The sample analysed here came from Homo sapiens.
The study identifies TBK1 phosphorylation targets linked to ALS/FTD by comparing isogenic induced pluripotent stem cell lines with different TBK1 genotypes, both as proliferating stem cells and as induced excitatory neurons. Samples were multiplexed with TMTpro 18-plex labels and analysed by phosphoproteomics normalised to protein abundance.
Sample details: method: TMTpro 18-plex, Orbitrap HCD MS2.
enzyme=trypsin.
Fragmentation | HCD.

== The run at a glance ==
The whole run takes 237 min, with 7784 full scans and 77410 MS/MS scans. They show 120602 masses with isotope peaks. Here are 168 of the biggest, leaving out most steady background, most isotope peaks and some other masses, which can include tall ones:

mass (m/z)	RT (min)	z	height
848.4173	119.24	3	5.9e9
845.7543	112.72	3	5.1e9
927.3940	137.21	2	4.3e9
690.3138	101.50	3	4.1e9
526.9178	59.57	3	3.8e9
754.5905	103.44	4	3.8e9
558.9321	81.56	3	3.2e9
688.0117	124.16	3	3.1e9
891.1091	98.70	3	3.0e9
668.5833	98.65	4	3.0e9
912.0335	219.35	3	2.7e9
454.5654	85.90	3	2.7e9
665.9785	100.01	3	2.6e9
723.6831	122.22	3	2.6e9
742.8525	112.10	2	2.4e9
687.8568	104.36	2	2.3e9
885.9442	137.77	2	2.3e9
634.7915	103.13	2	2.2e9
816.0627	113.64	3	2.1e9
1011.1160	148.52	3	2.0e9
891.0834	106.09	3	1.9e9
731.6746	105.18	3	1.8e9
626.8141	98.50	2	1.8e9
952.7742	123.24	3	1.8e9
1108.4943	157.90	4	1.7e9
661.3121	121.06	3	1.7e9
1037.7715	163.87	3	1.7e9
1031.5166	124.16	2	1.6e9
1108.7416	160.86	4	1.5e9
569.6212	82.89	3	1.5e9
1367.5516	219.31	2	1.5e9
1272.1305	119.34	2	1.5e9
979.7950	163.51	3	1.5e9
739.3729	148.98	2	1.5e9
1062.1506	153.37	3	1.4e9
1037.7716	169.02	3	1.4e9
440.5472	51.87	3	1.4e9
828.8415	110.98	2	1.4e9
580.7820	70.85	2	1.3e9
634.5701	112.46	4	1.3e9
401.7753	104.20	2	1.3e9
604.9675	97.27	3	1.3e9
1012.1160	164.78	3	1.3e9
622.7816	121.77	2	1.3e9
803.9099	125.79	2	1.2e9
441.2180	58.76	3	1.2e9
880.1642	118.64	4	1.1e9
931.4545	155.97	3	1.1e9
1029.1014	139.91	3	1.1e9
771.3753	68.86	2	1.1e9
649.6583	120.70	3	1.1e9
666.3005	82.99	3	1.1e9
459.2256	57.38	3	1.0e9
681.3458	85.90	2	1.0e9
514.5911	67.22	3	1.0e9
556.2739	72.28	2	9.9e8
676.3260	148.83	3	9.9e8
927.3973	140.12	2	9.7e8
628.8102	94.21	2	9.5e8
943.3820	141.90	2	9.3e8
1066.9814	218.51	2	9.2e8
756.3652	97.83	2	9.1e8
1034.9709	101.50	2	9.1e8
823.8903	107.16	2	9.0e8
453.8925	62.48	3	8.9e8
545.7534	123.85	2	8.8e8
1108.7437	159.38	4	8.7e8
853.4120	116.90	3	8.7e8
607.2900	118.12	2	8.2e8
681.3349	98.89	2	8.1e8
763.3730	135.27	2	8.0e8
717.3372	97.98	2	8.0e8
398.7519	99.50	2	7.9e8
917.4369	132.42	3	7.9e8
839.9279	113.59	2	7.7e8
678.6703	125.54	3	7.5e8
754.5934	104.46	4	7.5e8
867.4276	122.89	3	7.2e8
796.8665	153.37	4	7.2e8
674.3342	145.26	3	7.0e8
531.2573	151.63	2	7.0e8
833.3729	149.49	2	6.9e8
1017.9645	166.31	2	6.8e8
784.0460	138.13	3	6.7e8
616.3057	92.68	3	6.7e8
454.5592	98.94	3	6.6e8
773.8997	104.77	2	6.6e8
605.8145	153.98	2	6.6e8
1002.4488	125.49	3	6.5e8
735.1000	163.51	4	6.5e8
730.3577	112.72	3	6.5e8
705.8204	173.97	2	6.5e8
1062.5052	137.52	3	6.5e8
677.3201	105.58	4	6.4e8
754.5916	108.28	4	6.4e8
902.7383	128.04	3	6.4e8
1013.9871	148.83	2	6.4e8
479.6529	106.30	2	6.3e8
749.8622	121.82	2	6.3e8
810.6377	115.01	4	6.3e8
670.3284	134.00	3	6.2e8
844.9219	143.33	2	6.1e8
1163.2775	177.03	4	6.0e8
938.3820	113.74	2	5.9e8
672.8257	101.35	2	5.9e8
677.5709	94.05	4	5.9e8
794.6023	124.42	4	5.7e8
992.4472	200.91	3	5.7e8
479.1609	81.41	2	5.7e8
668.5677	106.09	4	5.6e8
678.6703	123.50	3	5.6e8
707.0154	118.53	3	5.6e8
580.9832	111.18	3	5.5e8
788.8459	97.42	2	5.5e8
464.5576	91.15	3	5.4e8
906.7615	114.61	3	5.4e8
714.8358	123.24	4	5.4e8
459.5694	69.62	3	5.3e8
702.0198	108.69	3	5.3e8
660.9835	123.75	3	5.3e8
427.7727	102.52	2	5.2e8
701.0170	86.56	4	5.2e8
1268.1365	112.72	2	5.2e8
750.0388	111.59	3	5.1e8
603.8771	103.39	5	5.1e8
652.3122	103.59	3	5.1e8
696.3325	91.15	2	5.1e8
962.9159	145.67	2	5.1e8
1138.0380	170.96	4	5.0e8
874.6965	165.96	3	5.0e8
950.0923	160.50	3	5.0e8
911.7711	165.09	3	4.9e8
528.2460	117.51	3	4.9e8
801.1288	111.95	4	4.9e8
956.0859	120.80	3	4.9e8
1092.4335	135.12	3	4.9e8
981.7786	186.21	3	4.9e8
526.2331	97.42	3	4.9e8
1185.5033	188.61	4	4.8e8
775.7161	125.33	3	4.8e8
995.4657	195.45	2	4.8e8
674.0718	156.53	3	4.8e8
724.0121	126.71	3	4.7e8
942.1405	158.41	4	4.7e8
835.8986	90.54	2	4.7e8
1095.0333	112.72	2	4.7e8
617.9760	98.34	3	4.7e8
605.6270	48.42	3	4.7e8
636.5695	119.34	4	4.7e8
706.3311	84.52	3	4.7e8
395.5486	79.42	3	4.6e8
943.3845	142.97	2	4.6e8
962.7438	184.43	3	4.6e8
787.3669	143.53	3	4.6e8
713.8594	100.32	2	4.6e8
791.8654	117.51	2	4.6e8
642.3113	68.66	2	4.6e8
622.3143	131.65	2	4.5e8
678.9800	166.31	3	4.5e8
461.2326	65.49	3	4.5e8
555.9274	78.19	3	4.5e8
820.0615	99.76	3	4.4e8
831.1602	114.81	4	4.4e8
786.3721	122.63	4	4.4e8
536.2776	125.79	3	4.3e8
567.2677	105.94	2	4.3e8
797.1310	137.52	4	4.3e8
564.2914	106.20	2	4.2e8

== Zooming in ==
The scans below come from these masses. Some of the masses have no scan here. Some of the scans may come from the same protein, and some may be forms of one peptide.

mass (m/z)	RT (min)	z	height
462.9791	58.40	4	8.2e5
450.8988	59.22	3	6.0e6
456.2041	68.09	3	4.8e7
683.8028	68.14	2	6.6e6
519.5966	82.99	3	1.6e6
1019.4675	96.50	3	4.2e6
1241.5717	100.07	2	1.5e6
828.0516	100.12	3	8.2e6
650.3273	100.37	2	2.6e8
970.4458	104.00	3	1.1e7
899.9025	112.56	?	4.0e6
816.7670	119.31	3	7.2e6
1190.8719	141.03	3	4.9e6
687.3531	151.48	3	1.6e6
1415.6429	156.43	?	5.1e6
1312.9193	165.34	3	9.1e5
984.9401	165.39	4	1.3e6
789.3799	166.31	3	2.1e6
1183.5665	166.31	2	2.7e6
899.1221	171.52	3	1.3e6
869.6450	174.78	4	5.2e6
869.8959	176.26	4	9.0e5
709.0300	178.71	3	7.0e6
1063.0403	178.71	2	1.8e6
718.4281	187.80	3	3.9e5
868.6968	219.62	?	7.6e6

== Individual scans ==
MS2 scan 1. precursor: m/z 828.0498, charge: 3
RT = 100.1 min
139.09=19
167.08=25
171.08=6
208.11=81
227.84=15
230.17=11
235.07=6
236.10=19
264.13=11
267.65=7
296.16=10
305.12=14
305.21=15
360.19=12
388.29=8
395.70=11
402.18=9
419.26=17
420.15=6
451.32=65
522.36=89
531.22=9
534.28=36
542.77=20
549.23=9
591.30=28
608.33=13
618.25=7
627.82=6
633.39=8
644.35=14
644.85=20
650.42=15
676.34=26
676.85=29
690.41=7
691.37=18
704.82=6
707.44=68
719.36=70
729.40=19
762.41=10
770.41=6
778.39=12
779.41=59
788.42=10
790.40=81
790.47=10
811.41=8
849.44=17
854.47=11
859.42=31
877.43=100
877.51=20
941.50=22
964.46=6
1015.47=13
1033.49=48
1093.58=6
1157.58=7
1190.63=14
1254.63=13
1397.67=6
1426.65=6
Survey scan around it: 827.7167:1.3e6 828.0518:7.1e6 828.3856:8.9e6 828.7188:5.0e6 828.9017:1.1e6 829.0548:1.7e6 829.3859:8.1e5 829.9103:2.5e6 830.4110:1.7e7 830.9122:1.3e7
Top candidate: [TMTpro]-NDGQASSS[Phospho]PPSESM[Oxidation]GQAK[TMTpro]
Assignment confidence: very high
Protein: Protein SLX4IP (SLX4IP, Q5VYV7)
Explained peaks: b6 (877.43), y2 (522.36), b5 (790.40), b4 (719.36), y4 (707.44), y1 (451.32), b8-H3PO4 (1033.49), b2 (534.28), b6-H2O (859.42), y10^2 isotope (676.85), b3 (591.30), y10^2 (676.34), y6 (941.50), y10-CH4SO^2 isotope (644.85), y6-CH4SO (877.51), a4 (691.37), b1 (419.26), a6 (849.44), y3 (650.42), whole tag (305.21), y9-CH4SO (1190.63), y10-CH4SO^2 (644.35), y9 (1254.63), y5 (854.47), a5 (762.41), y5-CH4SO (790.47), y3-NH3 (633.39), y4-NH3 (690.41), y8 (1157.58), y8-CH4SO (1093.58), internal SM[Oxidation] (235.07), b7 (964.46), internal SM[Oxidation]GQ (420.15), y9^2 (627.82)

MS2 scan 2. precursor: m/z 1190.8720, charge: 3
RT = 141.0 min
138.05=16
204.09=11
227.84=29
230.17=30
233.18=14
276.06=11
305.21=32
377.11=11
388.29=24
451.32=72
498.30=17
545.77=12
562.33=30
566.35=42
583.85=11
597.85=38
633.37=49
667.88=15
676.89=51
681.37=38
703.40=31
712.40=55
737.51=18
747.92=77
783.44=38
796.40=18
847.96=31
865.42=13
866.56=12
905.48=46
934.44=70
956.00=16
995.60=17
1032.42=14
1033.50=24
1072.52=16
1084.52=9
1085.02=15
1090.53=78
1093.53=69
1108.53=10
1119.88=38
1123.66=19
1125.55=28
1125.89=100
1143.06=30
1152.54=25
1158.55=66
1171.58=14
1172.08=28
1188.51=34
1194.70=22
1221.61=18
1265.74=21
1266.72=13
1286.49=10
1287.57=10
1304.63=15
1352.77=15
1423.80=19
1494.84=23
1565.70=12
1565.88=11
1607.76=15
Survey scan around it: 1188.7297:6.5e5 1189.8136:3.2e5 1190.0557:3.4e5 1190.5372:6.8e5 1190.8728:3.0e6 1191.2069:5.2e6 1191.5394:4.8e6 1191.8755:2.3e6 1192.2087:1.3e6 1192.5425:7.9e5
Top candidate: [TMTpro]-K[TMTpro]EEQAASAAAEDTC[Carbamidomethyl]DVGVS[Phospho]S[Phospho]DDDK[TMTpro]
Assignment confidence: very high
Protein: Phosphatidate phosphatase LPIN2 (LPIN2, Q92539)
Explained peaks: b9^2 (747.92), y1 (451.32), b15^2 (1093.53), b8^2 (712.40), b7^2 (676.89), b6^2 (633.37), b12^2 (905.48), y2 (566.35), b10^2 (783.44), y3 (681.37), b5^2 (597.85), y8-H3PO4 (1188.51), whole tag (305.21), b11^2 (847.96), b8-H2O^2 (703.40), b16^2 (1143.06), b4^2 (562.33), b17^2 isotope (1172.08), b9 (1494.84), b5 (1194.70), b6 (1265.74), b4 (1123.66), b8 (1423.80), y4 (796.40), b1 (737.51), b3^2 (498.30), b3 (995.60), b13^2 (956.00), b7 (1352.77), b7-H2O^2 (667.88), b15-NH3^2 (1085.02), b17^2 (1171.58), y6-H3PO4 (1032.42), y5-H3PO4 (865.42), b2 (866.56), b10 (1565.88), internal C[Carbamidomethyl]D (276.06), internal DTC[Carbamidomethyl] (377.11), y8 (1286.49), y9-H3PO4 (1287.57), b15-H2O^2 (1084.52)

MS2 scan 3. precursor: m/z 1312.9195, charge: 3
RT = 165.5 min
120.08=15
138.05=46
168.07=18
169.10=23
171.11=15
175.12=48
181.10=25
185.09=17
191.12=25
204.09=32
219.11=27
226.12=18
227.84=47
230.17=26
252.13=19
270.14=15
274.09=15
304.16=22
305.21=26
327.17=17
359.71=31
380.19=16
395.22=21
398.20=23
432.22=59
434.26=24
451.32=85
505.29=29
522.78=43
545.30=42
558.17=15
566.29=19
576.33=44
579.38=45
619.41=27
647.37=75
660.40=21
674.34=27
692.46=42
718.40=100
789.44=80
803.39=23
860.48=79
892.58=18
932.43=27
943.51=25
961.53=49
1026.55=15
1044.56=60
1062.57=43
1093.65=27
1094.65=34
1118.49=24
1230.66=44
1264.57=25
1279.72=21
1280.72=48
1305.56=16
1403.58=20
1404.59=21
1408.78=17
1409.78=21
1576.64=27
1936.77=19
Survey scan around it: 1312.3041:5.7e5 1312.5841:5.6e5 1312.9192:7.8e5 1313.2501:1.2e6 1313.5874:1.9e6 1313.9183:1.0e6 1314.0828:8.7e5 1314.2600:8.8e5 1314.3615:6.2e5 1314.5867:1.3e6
Top candidate: [TMTpro]-EAAAAAATTPAPTAGALYSGSEGDSES[Phospho]GEEEELGAER
Assignment confidence: low
Other candidates: [TMTpro]-EAAAAAATTPAPTAGALYSGSEGDS[Phospho]ESGEEEELGAER, very low
Positional isomers that this scan does not fully resolve.
Protein: Serum response factor (SRF, P11831)
Explained peaks, taking the likeliest candidate: b5 (718.40), b6 (789.44), b7 (860.48), b4 (647.37), b9-H2O (1044.56), y4 (432.22), b8 (961.53), y1 (175.12), b11 (1230.66), b3 (576.33), b9 (1062.57), y5 (545.30), b2 (505.29), y6 (674.34), y8 (932.43), whole tag (305.21), b8-H2O (943.51), b1 (434.26), y10 (1118.49), internal PTAGA (398.20), y7 (803.39), internal PA (169.10), y2 (304.16), y13-H3PO4 isotope (1404.59), y13-H3PO4 (1403.58), internal TPA-H2O (252.13), internal PTAG (327.17), internal TPA (270.14), internal LG (171.11)

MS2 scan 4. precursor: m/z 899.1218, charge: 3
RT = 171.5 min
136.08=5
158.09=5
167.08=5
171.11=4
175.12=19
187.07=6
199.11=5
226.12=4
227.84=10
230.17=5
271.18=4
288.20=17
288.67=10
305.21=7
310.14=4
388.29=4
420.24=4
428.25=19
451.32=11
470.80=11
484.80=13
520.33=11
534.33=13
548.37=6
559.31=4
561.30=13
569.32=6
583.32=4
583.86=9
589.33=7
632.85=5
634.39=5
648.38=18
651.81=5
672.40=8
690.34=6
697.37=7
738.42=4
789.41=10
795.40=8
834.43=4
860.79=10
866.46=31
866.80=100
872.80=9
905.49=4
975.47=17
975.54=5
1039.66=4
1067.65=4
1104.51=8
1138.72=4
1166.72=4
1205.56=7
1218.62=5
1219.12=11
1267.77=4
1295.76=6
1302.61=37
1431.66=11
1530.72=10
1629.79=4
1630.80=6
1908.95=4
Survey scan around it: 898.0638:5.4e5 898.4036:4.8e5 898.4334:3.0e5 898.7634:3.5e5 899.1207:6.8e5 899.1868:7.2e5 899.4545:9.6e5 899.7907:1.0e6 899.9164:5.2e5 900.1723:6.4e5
Top candidate: [TMTpro]-DRLPS[Phospho]IVVEPTEGEVESGELR
Assignment confidence: very high
Protein: Protein LBH (LBH, Q53QV2)
Explained peaks: y12 (1302.61), precursor-H3PO4^3 (866.46), b5-H3PO4^2 (428.25), y1 (175.12), b9-H3PO4^2 (648.38), y2 (288.20), y9 (975.47), b6-H3PO4^2 (484.80), b7-H3PO4^2 (534.33), y5 (561.30), y13 (1431.66), b2^2 (288.67), y14 (1530.72), y7 (789.41), b8-H3PO4^2 (583.86), y10 (1104.51), b3-NH3 (672.40), y11 (1205.56), b9^2 (697.37), whole tag (305.21), y6 (690.34), b9-H3PO4 (1295.76), y15 isotope (1630.80), internal EG (187.07), b8^2 (632.85), internal PT (199.11), y1-NH3 (158.09), y12^2 (651.81), b7^2 (583.32), y2-NH3 (271.18), y18-H3PO4 (1908.95), b7-H3PO4 (1067.65), internal PT-CO (171.11), b8-H3PO4 (1166.72), b2-NH3 (559.31), y15 (1629.79), b1 (420.24)

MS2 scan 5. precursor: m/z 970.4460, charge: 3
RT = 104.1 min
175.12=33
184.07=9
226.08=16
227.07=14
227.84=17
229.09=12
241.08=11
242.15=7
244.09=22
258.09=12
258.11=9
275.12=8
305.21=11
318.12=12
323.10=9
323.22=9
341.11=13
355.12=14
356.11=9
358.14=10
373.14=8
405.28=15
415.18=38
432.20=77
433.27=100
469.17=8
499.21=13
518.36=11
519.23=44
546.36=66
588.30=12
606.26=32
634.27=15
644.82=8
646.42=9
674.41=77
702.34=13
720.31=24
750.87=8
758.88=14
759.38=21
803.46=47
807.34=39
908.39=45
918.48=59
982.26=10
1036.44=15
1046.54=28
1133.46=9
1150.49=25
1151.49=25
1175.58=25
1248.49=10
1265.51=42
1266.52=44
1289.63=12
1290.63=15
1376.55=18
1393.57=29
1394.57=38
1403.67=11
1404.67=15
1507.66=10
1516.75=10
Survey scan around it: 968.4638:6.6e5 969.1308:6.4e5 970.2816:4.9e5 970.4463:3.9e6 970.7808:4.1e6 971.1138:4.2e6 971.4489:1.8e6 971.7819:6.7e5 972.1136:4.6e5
Top candidate: [TMTpro]-QLQEDQENNLQDNQTSNSSPC[Carbamidomethyl]R
Assignment confidence: very high
Protein: PHD finger protein 3 (PHF3, Q92576)
Explained peaks: b1 (433.27), y3 (432.20), b3 (674.41), b2 (546.36), b5 (918.48), b4 (803.46), y8 (908.39), y11 isotope (1266.52), y4 (519.23), y11 (1265.51), y7 (807.34), y3-NH3 (415.18), y12 isotope (1394.57), y1 (175.12), y5 (606.26), y12 (1393.57), b6 (1046.54), y10 isotope (1151.49), y10 (1150.49), b7 (1175.58), y6 (720.31), internal DQ (244.09), y12-NH3 (1376.55), b9 isotope (1404.67), y9 (1036.44), a1 (405.28), b8 isotope (1290.63), internal QED-H2O (355.12), b8 (1289.63), internal NN (229.09), y2-NH3 (318.12), internal PC[Carbamidomethyl] (258.09), b9 (1403.67), a2 (518.36), whole tag (305.21), internal ENN (358.14), y11-NH3 (1248.49), b10 (1516.75), a3 (646.42), y10-NH3 (1133.46), internal QE (258.11), internal QED (373.14), internal LQ (242.15)

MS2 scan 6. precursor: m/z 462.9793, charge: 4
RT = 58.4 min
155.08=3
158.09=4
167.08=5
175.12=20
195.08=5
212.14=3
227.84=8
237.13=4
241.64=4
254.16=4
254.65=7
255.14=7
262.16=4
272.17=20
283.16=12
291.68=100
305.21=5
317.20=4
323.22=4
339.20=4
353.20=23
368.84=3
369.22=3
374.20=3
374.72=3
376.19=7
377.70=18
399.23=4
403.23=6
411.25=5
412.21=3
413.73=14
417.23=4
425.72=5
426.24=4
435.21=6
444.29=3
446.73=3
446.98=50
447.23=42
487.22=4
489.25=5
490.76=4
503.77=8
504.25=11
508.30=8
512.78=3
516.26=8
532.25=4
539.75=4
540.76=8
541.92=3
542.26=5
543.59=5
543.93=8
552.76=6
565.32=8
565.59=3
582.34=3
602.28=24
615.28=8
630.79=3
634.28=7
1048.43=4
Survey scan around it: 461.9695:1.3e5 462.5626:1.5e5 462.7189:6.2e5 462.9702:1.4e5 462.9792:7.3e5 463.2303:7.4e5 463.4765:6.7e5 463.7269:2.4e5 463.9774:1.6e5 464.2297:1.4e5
Top candidate: [TMTpro]-REDQM[Oxidation]DGDGPRPR
Assignment confidence: very high
Protein: Surfeit locus protein 2 (SURF2, Q15527)
Explained peaks: y5^2 (291.68), precursor-CH4SO^4 (446.98), precursor-CH4SO^4 isotope (447.23), b3^2 (353.20), y2 (272.17), y1 (175.12), y7^2 (377.70), y5-NH3^2 (283.16), y5-NH3 (565.32), y4-NH3 (508.30), b8^2 (634.28), y4-NH3^2 (254.65), y2-NH3 (255.14), y8^2 (435.21), y3-NH3 (411.25), whole tag (305.21), b4^2 (417.23), y1-NH3 (158.09), y2-H2O (254.16), internal GP (155.08), y5 (582.34)

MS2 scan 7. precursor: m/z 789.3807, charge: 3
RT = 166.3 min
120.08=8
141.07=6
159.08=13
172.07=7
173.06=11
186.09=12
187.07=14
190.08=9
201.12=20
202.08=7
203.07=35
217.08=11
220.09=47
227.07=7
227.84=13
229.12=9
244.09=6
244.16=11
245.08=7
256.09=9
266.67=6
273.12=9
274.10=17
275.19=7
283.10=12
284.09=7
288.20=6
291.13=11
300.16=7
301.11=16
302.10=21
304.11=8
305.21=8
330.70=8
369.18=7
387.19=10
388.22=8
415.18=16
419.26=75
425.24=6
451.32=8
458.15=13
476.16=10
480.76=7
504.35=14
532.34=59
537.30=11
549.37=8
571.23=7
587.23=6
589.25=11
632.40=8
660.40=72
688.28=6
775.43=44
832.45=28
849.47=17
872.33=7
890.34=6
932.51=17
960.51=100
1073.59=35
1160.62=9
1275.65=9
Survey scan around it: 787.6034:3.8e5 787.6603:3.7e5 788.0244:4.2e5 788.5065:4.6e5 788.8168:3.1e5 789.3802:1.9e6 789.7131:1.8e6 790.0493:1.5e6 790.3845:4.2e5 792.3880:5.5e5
Top candidate: [TMTpro]-NLQDGQISDTGDLGEDIASN
Assignment confidence: very high
Protein: Kinesin-like protein KIF21A (KIF21A, Q7Z4S6)
Explained peaks: b6 (960.51), b1 (419.26), b3 (660.40), b2 (532.34), y2 (220.09), b4 (775.43), b7 (1073.59), y2-NH3 (203.07), b5 (832.45), internal GED (302.10), internal IS (201.12), y3-NH3 (274.10), a6 (932.51), internal QDG (301.11), internal DLGE (415.18), internal GE (187.07), a2 (504.35), internal TG (159.08), internal GQ (186.09), internal DG (173.06), y3 (291.13), internal DT (217.08), y4-NH3 (387.19), y3-H2O (273.12), internal DL (229.12), b9 (1275.65), b8 (1160.62), internal SDT (304.11), whole tag (305.21), a3 (632.40), internal ED-H2O (227.07), y2-H2O (202.08), internal LGE (300.16), internal ED (245.08), internal GED-H2O (284.09), internal QD (244.09), y7-NH3 (688.28), internal TG-H2O (141.07)

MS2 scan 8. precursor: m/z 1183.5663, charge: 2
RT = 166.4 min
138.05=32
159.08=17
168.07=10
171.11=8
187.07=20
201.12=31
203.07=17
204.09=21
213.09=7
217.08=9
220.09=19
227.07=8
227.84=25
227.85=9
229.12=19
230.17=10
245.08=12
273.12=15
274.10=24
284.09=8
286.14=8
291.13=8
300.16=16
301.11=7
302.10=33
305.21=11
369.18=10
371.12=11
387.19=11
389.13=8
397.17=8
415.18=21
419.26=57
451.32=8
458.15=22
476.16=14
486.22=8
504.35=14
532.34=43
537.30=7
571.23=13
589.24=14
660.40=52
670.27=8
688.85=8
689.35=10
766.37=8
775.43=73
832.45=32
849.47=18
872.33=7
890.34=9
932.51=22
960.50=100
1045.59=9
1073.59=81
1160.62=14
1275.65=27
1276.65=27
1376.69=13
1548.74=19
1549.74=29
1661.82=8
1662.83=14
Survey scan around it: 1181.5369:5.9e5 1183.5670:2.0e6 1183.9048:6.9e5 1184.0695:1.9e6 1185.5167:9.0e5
Same neutral mass as scan 7, at another charge and at about the same time. Shared peaks include scan 7's b4, b5, b6, b7, b8, b9, y2 and y3.
Top candidate: [TMTpro]-NLQDGQISDTGDLGEDIASN
Assignment confidence: very high
Protein: Kinesin-like protein KIF21A (KIF21A, Q7Z4S6)
Explained peaks: b6 (960.50), b7 (1073.59), b4 (775.43), b1 (419.26), b3 (660.40), b2 (532.34), internal GED (302.10), b5 (832.45), internal IS (201.12), b12 isotope (1549.74), b9 isotope (1276.65), b9 (1275.65), y3-NH3 (274.10), a6 (932.51), internal DLGE (415.18), internal GE (187.07), b12 (1548.74), internal DL (229.12), y2 (220.09), internal TG (159.08), y2-NH3 (203.07), internal LGE (300.16), y3-H2O (273.12), b8 (1160.62), b13 isotope (1662.83), a2 (504.35), b10 (1376.69), internal ED (245.08), y4-NH3 (387.19), whole tag (305.21), internal DT (217.08), a7 (1045.59), internal GED-H2O (284.09), internal GDL (286.14), internal LG (171.11), internal DTGD (389.13), b13 (1661.82), y3 (291.13), internal ED-H2O (227.07), internal QDG (301.11)

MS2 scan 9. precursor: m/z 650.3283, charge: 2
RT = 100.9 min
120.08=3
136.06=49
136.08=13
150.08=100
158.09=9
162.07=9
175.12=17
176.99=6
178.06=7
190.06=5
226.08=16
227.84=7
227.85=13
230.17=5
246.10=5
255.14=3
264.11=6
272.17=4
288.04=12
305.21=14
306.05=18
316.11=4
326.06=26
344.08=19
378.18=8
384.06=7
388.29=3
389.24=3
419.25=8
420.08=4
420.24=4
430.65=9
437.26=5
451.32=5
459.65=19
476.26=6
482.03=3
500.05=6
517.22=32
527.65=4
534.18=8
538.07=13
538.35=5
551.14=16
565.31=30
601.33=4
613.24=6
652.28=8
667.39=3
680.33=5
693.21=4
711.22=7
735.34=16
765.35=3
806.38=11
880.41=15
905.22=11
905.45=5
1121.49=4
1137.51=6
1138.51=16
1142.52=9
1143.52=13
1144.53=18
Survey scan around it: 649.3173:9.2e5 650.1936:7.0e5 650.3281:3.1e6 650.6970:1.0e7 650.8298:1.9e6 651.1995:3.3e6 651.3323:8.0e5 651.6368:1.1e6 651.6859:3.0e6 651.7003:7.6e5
Top candidate: [TMTpro]-DAEDAVYGR
Assignment confidence: very high
Protein: Serine/arginine-rich splicing factor 1 (SRSF1, Q07955)
Explained peaks: y5 (565.31), y1 (175.12), b4 (735.34), y8 (880.41), whole tag (305.21), Imm-Y (136.08), b5 (806.38), y1-NH3 (158.09), y3-NH3 (378.18), y4-H2O (476.26), y6 (680.33), b6 (905.45), b1 (420.24)

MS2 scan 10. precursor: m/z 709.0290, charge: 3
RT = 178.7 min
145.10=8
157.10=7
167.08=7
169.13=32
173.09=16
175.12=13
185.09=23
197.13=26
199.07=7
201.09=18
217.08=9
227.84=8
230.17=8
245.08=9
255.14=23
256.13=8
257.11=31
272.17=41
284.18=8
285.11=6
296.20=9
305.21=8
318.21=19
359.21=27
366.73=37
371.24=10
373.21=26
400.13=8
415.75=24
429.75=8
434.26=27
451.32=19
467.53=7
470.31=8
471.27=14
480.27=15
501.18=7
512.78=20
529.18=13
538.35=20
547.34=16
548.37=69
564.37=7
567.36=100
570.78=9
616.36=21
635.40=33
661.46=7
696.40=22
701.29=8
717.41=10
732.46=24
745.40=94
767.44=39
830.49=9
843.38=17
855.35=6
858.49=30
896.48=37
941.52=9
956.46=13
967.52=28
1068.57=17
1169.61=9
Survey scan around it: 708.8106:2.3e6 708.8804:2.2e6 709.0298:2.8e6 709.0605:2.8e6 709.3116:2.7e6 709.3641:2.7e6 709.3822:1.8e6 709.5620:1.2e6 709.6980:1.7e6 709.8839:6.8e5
Top candidate: [TMTpro]-ELS[Phospho]EITTAEAEPVVPR
Assignment confidence: very high
Protein: Hamartin (TSC1, Q92574)
Explained peaks: y5 (567.36), b4-H3PO4 (745.40), y2 (272.17), y7 (767.44), y8 (896.48), internal PV-CO (169.13), b5-H3PO4 (858.49), y9 (967.52), b1 (434.26), internal PV (197.13), y2-NH3 (255.14), y6 (696.40), b3-H3PO4 (616.36), internal AE (201.09), y10 (1068.57), b4 (843.38), internal TA (173.09), b2 (547.34), b5 (956.46), y1 (175.12), y3 (371.24), internal PVV (296.20), y11 (1169.61), y5^2 (284.18), whole tag (305.21), internal TA-CO (145.10), y4 (470.31)

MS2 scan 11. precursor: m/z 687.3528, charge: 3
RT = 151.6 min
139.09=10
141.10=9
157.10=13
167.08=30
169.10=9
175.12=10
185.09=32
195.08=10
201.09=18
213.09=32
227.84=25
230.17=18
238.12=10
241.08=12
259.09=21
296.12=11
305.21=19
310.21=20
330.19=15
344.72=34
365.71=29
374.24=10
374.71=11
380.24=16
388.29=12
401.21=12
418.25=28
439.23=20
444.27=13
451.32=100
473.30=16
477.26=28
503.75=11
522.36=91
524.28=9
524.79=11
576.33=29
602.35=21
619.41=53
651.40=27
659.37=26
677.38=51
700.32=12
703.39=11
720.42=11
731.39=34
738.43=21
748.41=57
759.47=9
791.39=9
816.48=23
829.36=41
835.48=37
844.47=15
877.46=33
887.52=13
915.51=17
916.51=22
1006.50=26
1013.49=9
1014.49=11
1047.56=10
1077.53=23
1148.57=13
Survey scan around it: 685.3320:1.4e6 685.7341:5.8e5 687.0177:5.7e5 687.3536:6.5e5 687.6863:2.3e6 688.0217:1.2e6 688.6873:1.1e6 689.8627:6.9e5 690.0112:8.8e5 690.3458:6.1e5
Top candidate: [TMTpro]-S[Phospho]VEEIAPDPSEAK[TMTpro]
Assignment confidence: very high
Protein: E3 ubiquitin-protein ligase RAD18 (RAD18, Q9NS91)
Explained peaks: y1 (451.32), y2 (522.36), b4 (829.36), y5 (835.48), b4-H3PO4 (731.39), y5^2 (418.25), y3 (651.40), y4 (738.43), b3-H3PO4 (602.35), whole tag (305.21), b6-H3PO4 (915.51), b2-H3PO4 (473.30), b5-H3PO4 (844.47), b3 (700.32), y7^2 isotope (524.79), y4-H2O (720.42), b6 isotope (1014.49), y7 (1047.56), y7^2 (524.28), b6 (1013.49)

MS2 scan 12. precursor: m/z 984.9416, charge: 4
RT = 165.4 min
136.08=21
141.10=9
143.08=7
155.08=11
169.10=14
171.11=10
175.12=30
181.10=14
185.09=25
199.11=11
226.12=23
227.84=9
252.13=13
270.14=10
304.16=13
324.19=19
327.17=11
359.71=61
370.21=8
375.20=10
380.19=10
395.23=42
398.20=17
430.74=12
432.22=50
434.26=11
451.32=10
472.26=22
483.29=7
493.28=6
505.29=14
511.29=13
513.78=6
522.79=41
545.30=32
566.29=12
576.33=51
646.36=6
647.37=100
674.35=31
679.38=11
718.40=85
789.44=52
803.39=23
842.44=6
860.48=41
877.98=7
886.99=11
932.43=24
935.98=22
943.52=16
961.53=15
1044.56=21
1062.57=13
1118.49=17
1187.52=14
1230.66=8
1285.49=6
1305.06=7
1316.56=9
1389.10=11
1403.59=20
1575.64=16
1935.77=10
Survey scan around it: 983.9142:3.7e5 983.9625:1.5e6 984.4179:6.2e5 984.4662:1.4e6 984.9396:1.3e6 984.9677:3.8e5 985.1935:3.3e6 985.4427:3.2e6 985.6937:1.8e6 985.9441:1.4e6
Top candidate: [TMTpro]-EAAAAAATTPAPTAGALYSGSEGDSES[Phospho]GEEEELGAER
Assignment confidence: very high
Protein: Serum response factor (SRF, P11831)
Explained peaks: b4 (647.37), b5 (718.40), b6 (789.44), b3 (576.33), y4 (432.22), b7 (860.48), y5 (545.30), y6 (674.35), y1 (175.12), y8 (932.43), y7 (803.39), b9-H2O (1044.56), Imm-Y (136.08), y13-H3PO4 (1403.59), internal PTAGA (398.20), y10 (1118.49), y15-H3PO4 (1575.64), b8-H2O (943.52), b8 (961.53), b2 (505.29), internal PA (169.10), internal TP-H2O (181.10), y11-H3PO4 (1187.52), internal PTAGAL (511.29), b9 (1062.57), internal TPA-H2O (252.13), y2 (304.16), internal TP (199.11), b1 (434.26), y28-H3PO4^2 (1389.10), internal PTAG (327.17), y19-H3PO4 (1935.77), internal LG (171.11), y3 (375.20), internal TPA (270.14), internal PA-CO (141.10), y12-H3PO4 (1316.56), b11 (1230.66), y26-H3PO4^2 (1305.06), internal AA (143.08), y11 (1285.49)

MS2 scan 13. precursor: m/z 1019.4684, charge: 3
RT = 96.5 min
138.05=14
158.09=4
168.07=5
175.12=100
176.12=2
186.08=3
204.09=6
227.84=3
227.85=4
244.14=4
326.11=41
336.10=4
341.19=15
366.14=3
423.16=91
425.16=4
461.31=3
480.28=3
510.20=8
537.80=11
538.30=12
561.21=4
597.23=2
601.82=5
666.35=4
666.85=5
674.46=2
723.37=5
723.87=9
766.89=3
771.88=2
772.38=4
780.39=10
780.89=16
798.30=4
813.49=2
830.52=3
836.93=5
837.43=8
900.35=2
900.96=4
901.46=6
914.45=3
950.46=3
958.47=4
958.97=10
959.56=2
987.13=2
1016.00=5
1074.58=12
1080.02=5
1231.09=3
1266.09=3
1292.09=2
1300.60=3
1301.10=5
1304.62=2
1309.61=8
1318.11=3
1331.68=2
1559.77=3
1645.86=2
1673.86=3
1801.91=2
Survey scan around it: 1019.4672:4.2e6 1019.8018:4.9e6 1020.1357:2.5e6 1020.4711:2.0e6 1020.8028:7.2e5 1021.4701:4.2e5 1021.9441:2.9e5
Top candidate: [TMTpro]-RQLQEDQENNLQDNQTSNSSPC[Trioxidation]R
Assignment confidence: high
Protein: PHD finger protein 3 (PHF3, Q92576)
Explained peaks: y1 (175.12), y3 (423.16), y2 (326.11), b10^2 isotope (780.89), b6^2 isotope (538.30), b6 (1074.58), b6^2 (537.80), b10^2 (780.39), b9^2 isotope (723.87), b11^2 isotope (837.43), y4 (510.20), b12^2 isotope (901.46), b9^2 (723.37), b11^2 (836.93), b8^2 isotope (666.85), b7^2 (601.82), b8^2 (666.35), b12^2 (900.96), b13^2 (958.47), y1-NH3 (158.09), b10-NH3^2 isotope (772.38), y7 (798.30), b1 (461.31), b4 (830.52), b5^2 (480.28), b10 (1559.77), b10-NH3^2 (771.88), b5 (959.56), a3 (674.46), b8 (1331.68), b4-NH3 (813.49), y5 (597.23)

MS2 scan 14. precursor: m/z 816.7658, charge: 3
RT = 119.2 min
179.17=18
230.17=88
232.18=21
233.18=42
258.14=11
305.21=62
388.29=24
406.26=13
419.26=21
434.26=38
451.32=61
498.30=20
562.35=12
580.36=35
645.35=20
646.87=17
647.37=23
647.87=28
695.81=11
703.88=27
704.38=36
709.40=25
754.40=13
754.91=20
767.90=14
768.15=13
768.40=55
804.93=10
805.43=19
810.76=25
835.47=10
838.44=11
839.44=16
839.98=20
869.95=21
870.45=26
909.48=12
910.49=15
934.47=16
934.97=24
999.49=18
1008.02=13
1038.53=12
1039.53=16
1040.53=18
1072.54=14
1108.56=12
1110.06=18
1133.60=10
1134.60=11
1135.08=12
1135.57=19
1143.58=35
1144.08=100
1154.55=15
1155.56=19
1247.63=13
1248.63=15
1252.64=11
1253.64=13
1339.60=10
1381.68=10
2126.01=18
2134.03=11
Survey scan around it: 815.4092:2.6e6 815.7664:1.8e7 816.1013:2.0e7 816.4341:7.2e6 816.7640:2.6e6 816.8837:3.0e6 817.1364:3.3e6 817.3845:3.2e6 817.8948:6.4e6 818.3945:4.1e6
Top candidate: [TMTpro]-EK[TMTpro]EEEVEEEEEK[TMTpro]
Assignment confidence: very high
Protein: Ubiquitin carboxyl-terminal hydrolase 35 (USP35, Q9P2H5)
Explained peaks: whole tag (305.21), y1 (451.32), b1 (434.26), y2 (580.36), b9^2 (870.45), precursor-H2O^3 (810.76), y3 (709.40), b10^2 (934.97), b3^2 (498.30), b11^2 (999.49), y11^2 (1008.02), a1 (406.26), y2-H2O (562.35), y4 (838.44)

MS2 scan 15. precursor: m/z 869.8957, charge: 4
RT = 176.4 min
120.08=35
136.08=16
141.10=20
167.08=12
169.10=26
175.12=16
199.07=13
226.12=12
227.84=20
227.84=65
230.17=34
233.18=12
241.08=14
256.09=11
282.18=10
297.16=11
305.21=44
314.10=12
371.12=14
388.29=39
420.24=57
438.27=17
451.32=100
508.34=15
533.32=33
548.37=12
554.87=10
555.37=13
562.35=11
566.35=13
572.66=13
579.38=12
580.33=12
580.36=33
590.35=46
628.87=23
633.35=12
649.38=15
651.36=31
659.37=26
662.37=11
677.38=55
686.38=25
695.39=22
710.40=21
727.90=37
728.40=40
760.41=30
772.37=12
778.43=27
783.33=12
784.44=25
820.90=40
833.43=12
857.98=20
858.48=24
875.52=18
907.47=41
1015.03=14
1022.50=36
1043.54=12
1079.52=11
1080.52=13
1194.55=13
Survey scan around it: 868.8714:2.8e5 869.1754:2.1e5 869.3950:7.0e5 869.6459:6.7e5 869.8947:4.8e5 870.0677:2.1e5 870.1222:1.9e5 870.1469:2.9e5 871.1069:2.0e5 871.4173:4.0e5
Top candidate: [TMTpro]-DLGSTEDGDGT[Phospho]DDFLT[Phospho]DK[TMTpro]EDEK[TMTpro] at M+2
Assignment confidence: very high
Protein: Surfeit locus protein 2 (SURF2, Q15527)
Explained peaks: y1 (451.32), b1 (420.24), b4 (677.38), b3 (590.35), whole tag (305.21), b6 (907.47), y7-H3PO4^2 isotope (728.40), y7-H3PO4^2 (727.90), b7 (1022.50), Imm-F (120.08), y2 (580.36), b2 (533.32), b5-H2O (760.41), b5 (778.43), b4-H2O (659.37), y8-H3PO4^2 (784.44), y6^2 (686.38), y9-H3PO4^2 isotope (858.48), y5^2 (628.87), y3 (695.39), y9-H3PO4^2 (857.98), a4 (649.38), b8 isotope (1080.52), b9 (1194.55), y8^2 (833.43), a3 (562.35), b8 (1079.52)

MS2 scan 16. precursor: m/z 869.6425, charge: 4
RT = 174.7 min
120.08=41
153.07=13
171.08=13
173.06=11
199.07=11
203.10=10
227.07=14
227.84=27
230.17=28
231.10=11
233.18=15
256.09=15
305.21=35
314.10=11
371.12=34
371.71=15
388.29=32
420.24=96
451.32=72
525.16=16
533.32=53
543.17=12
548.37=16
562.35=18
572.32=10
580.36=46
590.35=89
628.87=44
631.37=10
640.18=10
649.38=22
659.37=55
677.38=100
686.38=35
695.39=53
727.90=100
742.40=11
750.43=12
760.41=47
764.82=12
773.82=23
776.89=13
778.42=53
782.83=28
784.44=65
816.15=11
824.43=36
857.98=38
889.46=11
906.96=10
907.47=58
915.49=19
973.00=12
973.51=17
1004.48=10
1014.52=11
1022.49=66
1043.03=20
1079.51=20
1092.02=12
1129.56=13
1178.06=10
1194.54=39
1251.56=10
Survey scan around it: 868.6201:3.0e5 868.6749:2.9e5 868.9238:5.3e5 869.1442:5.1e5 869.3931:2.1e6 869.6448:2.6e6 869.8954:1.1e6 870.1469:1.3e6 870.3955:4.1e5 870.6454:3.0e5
Top candidate: [TMTpro]-DLGSTEDGDGT[Phospho]DDFLT[Phospho]DK[TMTpro]EDEK[TMTpro] at M+1
Assignment confidence: very high
Protein: Surfeit locus protein 2 (SURF2, Q15527)
Explained peaks: b4 (677.38), y7-H3PO4^2 (727.90), b1 (420.24), b3 (590.35), y1 (451.32), b7 (1022.49), y8-H3PO4^2 (784.44), b6 (907.47), b4-H2O (659.37), b2 (533.32), b5 (778.42), y3 (695.39), b5-H2O (760.41), y2 (580.36), y5^2 (628.87), Imm-F (120.08), b9 (1194.54), y9-H3PO4^2 (857.98), y4 (824.43), y6^2 (686.38), whole tag (305.21), a4 (649.38), b8 (1079.51), y10-H3PO4^2 (915.49), a3 (562.35), y11-H3PO4^2 isotope (973.51), y7^2 (776.89), y13-H3PO4^2 (1092.02), y11-H3PO4^2 (973.00), a5 (750.43), internal TE (231.10), internal DG (173.06), b6-H2O (889.46), y9^2 (906.96), b7-H2O (1004.48), b10 (1251.56), internal TE-CO (203.10)

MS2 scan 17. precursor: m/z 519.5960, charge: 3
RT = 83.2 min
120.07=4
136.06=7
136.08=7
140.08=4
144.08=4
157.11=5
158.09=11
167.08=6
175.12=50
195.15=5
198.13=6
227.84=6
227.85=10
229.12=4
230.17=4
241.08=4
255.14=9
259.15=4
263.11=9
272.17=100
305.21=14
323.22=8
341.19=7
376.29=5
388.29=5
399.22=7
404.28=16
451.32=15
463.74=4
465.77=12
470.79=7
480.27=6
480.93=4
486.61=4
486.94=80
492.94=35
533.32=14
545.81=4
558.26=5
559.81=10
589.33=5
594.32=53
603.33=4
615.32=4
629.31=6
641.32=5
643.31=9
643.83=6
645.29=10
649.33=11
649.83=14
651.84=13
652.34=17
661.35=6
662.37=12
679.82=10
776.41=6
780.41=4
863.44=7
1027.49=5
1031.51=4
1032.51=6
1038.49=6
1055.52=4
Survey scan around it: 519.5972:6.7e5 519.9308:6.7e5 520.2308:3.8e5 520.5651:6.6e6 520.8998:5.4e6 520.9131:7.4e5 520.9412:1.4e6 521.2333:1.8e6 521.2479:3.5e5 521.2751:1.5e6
Top candidate: [TMTpro]-VEENSVRS[Phospho]PR
Assignment confidence: very high
Protein: PHD finger protein 3 (PHF3, Q92576)
Explained peaks: y2 (272.17), precursor-H3PO4^3 (486.94), b8-H3PO4^2 (594.32), y1 (175.12), b1 (404.28), b2 (533.32), whole tag (305.21), b3 (662.37), y1-NH3 (158.09), b7^2 (559.81), b8^2 (643.31), y2-NH3 (255.14), b5 (863.44), y7-H3PO4^2 (399.22), y3-H3PO4 (341.19), b4 (776.41), a1 (376.29), y1-H2O (157.11), y8-H3PO4^2 (463.74), y9-H3PO4 (1055.52)

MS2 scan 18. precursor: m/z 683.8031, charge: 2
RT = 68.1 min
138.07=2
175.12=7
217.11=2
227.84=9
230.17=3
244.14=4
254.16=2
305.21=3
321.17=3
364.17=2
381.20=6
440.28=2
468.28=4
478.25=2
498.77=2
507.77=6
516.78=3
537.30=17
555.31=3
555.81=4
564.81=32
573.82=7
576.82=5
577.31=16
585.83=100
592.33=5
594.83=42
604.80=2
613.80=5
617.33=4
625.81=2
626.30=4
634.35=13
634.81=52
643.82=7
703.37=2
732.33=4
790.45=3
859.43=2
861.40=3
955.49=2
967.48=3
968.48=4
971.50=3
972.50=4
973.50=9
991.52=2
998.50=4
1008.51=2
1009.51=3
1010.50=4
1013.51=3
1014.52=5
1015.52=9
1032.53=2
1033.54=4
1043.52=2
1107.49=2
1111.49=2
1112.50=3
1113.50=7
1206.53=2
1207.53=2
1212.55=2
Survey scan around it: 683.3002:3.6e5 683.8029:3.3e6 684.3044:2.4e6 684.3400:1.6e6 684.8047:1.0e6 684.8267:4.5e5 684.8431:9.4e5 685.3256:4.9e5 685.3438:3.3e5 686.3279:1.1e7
Top candidate: [TMTpro]-YS[Phospho]PRHS[Phospho]R
Assignment confidence: high
Protein: Serine/arginine-rich splicing factor 1 (SRSF1, Q07955)
Explained peaks: precursor-H3PO4^2 (634.81), b2-H3PO4 (537.30), b3-H3PO4 (634.35), y1 (175.12), y3-H3PO4 (381.20), b3 (732.33), y2-H3PO4 (244.14), b1 (468.28), whole tag (305.21), b4-H3PO4 (790.45), a1 (440.28)

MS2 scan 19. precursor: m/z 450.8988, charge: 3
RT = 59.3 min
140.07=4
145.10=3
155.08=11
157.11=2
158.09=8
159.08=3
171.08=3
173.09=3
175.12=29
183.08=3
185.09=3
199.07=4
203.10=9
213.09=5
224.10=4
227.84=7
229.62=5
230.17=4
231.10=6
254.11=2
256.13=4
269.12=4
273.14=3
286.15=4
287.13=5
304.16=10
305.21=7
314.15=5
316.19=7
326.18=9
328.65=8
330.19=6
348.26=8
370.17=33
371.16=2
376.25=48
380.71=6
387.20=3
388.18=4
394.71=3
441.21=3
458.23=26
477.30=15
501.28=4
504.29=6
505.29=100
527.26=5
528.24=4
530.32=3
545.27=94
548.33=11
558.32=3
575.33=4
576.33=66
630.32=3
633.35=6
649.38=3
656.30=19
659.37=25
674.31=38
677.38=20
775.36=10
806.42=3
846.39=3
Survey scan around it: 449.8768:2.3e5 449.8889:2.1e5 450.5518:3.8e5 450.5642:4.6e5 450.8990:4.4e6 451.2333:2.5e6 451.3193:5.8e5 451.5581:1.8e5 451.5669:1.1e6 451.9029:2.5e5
Top candidate: [TMTpro]-AEAAEAAEER
Assignment confidence: low
Protein: Hamartin (TSC1, Q92574), if the peptide is right
Explained peaks: b2 (505.29), b3 (576.33), b1 (376.25), y1 (175.12), a2 (477.30), a3 (548.33), y7 (775.36), y2 (304.16), a1 (348.26), y1-NH3 (158.09), whole tag (305.21), y2-NH3 (287.13), y2-H2O (286.15), y7^2 (388.18), y8 (846.39), b3-H2O (558.32), y1-H2O (157.11)

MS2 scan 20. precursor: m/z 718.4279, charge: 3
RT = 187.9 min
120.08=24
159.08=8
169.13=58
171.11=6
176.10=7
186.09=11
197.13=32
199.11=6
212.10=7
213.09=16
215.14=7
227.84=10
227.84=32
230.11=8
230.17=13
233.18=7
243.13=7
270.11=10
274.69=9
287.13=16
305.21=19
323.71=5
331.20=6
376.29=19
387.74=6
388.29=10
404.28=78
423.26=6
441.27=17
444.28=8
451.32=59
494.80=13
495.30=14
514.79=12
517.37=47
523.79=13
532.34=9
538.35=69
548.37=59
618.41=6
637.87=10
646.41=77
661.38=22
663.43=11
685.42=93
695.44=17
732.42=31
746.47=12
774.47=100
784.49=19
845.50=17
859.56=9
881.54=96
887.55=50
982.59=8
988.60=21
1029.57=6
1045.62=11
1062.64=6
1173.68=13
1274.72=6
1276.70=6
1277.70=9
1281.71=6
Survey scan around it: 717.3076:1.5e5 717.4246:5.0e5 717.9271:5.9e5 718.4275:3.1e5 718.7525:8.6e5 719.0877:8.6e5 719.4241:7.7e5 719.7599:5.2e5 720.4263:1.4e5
Top candidate: [TMTpro]-QVEILNRYPHFK[TMTpro] at M+1
Assignment confidence: low
Protein: Epoxide hydrolase 1 (EPHX1, P07099), if the peptide is right
Explained peaks: b4 (774.47), y1 (451.32), b5 (887.55), Imm-F (120.08), b3 (661.38), whole tag (305.21), a4 (746.47), b2 (532.34), a5 (859.56)

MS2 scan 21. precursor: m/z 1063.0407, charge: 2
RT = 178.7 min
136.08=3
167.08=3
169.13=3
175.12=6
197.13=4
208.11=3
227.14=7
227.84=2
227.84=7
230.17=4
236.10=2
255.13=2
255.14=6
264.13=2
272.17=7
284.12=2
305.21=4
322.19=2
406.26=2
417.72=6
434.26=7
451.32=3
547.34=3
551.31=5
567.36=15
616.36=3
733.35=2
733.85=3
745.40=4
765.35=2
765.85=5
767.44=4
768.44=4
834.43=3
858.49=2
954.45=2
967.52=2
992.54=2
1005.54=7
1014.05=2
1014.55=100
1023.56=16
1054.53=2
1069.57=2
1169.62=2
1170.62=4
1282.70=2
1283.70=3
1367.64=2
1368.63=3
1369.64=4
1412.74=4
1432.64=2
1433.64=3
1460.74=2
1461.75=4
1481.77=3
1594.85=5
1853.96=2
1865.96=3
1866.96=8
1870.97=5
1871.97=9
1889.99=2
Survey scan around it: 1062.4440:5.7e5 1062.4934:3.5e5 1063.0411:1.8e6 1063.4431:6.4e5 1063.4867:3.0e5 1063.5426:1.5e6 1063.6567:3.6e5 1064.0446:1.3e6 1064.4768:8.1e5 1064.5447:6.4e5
Same neutral mass as scan 10, in a different charge state and at about the same time. Shared peaks include scan 10's b1, b2, y1, y2, y5, y7, y9 and y11.
Top candidate: [TMTpro]-ELS[Phospho]EITTAEAEPVVPR
Assignment confidence: very high
Protein: Hamartin (TSC1, Q92574)
Explained peaks: y5 (567.36), y2 (272.17), b1 (434.26), y2-NH3 (255.14), y1 (175.12), whole tag (305.21), y7 (767.44), b4-H3PO4 (745.40), b3-H3PO4 (616.36), b2 (547.34), precursor-H3PO4^2 (1014.05), y9 (967.52), a1 (406.26), y11 (1169.62), b5-H3PO4 (858.49), b11-H3PO4 (1460.74), y12 (1282.70), precursor-NH3^2 (1054.53)

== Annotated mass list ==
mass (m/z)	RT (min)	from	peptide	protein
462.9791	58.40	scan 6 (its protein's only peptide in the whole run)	[TMTpro]-REDQM[Oxidation]DGDGPRPR	SURF2 (rests on one peptide)
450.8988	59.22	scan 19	[TMTpro]-AEAAEAAEER (only a guess)	TSC1, if the peptide is right
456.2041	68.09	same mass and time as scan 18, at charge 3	[TMTpro]-YS[Phospho]PRHS[Phospho]R	SRSF1
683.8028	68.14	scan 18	[TMTpro]-YS[Phospho]PRHS[Phospho]R	SRSF1
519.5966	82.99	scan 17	[TMTpro]-VEENSVRS[Phospho]PR	PHF3
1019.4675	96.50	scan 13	[TMTpro]-RQLQEDQENNLQDNQTSNSSPC[Trioxidation]R	PHF3
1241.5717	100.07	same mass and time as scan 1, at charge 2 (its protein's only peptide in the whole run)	[TMTpro]-NDGQASSS[Phospho]PPSESM[Oxidation]GQAK[TMTpro]	SLX4IP (rests on one peptide)
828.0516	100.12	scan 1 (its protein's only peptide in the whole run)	[TMTpro]-NDGQASSS[Phospho]PPSESM[Oxidation]GQAK[TMTpro]	SLX4IP (rests on one peptide)
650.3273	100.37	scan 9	[TMTpro]-DAEDAVYGR	SRSF1
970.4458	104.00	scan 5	[TMTpro]-QLQEDQENNLQDNQTSNSSPC[Carbamidomethyl]R	PHF3
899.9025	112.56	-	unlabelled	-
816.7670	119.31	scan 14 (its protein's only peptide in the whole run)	[TMTpro]-EK[TMTpro]EEEVEEEEEK[TMTpro]	USP35 (rests on one peptide)
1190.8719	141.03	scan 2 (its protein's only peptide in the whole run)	[TMTpro]-K[TMTpro]EEQAASAAAEDTC[Carbamidomethyl]DVGVS[Phospho]S[Phospho]DDDK[TMTpro]	LPIN2 (rests on one peptide)
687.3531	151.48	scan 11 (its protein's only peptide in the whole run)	[TMTpro]-S[Phospho]VEEIAPDPSEAK[TMTpro]	RAD18 (rests on one peptide)
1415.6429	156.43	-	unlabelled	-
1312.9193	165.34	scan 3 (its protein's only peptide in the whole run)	[TMTpro]-EAAAAAATTPAPTAGALYSGSEGDSES[Phospho]GEEEELGAER (site uncertain)	SRF (rests on one peptide)
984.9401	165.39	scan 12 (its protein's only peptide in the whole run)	[TMTpro]-EAAAAAATTPAPTAGALYSGSEGDSES[Phospho]GEEEELGAER	SRF (rests on one peptide)
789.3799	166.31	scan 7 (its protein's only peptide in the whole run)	[TMTpro]-NLQDGQISDTGDLGEDIASN	KIF21A (rests on one peptide)
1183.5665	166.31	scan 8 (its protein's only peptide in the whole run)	[TMTpro]-NLQDGQISDTGDLGEDIASN	KIF21A (rests on one peptide)
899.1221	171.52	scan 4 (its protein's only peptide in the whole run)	[TMTpro]-DRLPS[Phospho]IVVEPTEGEVESGELR	LBH (rests on one peptide)
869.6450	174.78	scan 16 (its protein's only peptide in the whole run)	[TMTpro]-DLGSTEDGDGT[Phospho]DDFLT[Phospho]DK[TMTpro]EDEK[TMTpro] at M+1	SURF2 (rests on one peptide)
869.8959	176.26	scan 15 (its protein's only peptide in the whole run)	[TMTpro]-DLGSTEDGDGT[Phospho]DDFLT[Phospho]DK[TMTpro]EDEK[TMTpro] at M+2	SURF2 (rests on one peptide)
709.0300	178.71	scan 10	[TMTpro]-ELS[Phospho]EITTAEAEPVVPR	TSC1
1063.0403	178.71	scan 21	[TMTpro]-ELS[Phospho]EITTAEAEPVVPR	TSC1
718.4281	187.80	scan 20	[TMTpro]-QVEILNRYPHFK[TMTpro] at M+1 (only a guess)	EPHX1, if the peptide is right
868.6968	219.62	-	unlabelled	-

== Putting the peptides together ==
- Scans 5, 13 and 17: 3 peptides of PHD finger protein 3 (PHF3, Q92576). These scans cover residues 118-127 and 1595-1617 of its 2039 residues.
- Scans 6, 15 and 16: 2 peptides of Surfeit locus protein 2 (SURF2, Q15527). These scans cover residues 135-147 and 180-201 of its 256 residues.
- Scans 9 and 18: 2 peptides of Serine/arginine-rich splicing factor 1 (SRSF1, Q07955). These scans cover residues 66-74 and 237-243 of its 248 residues.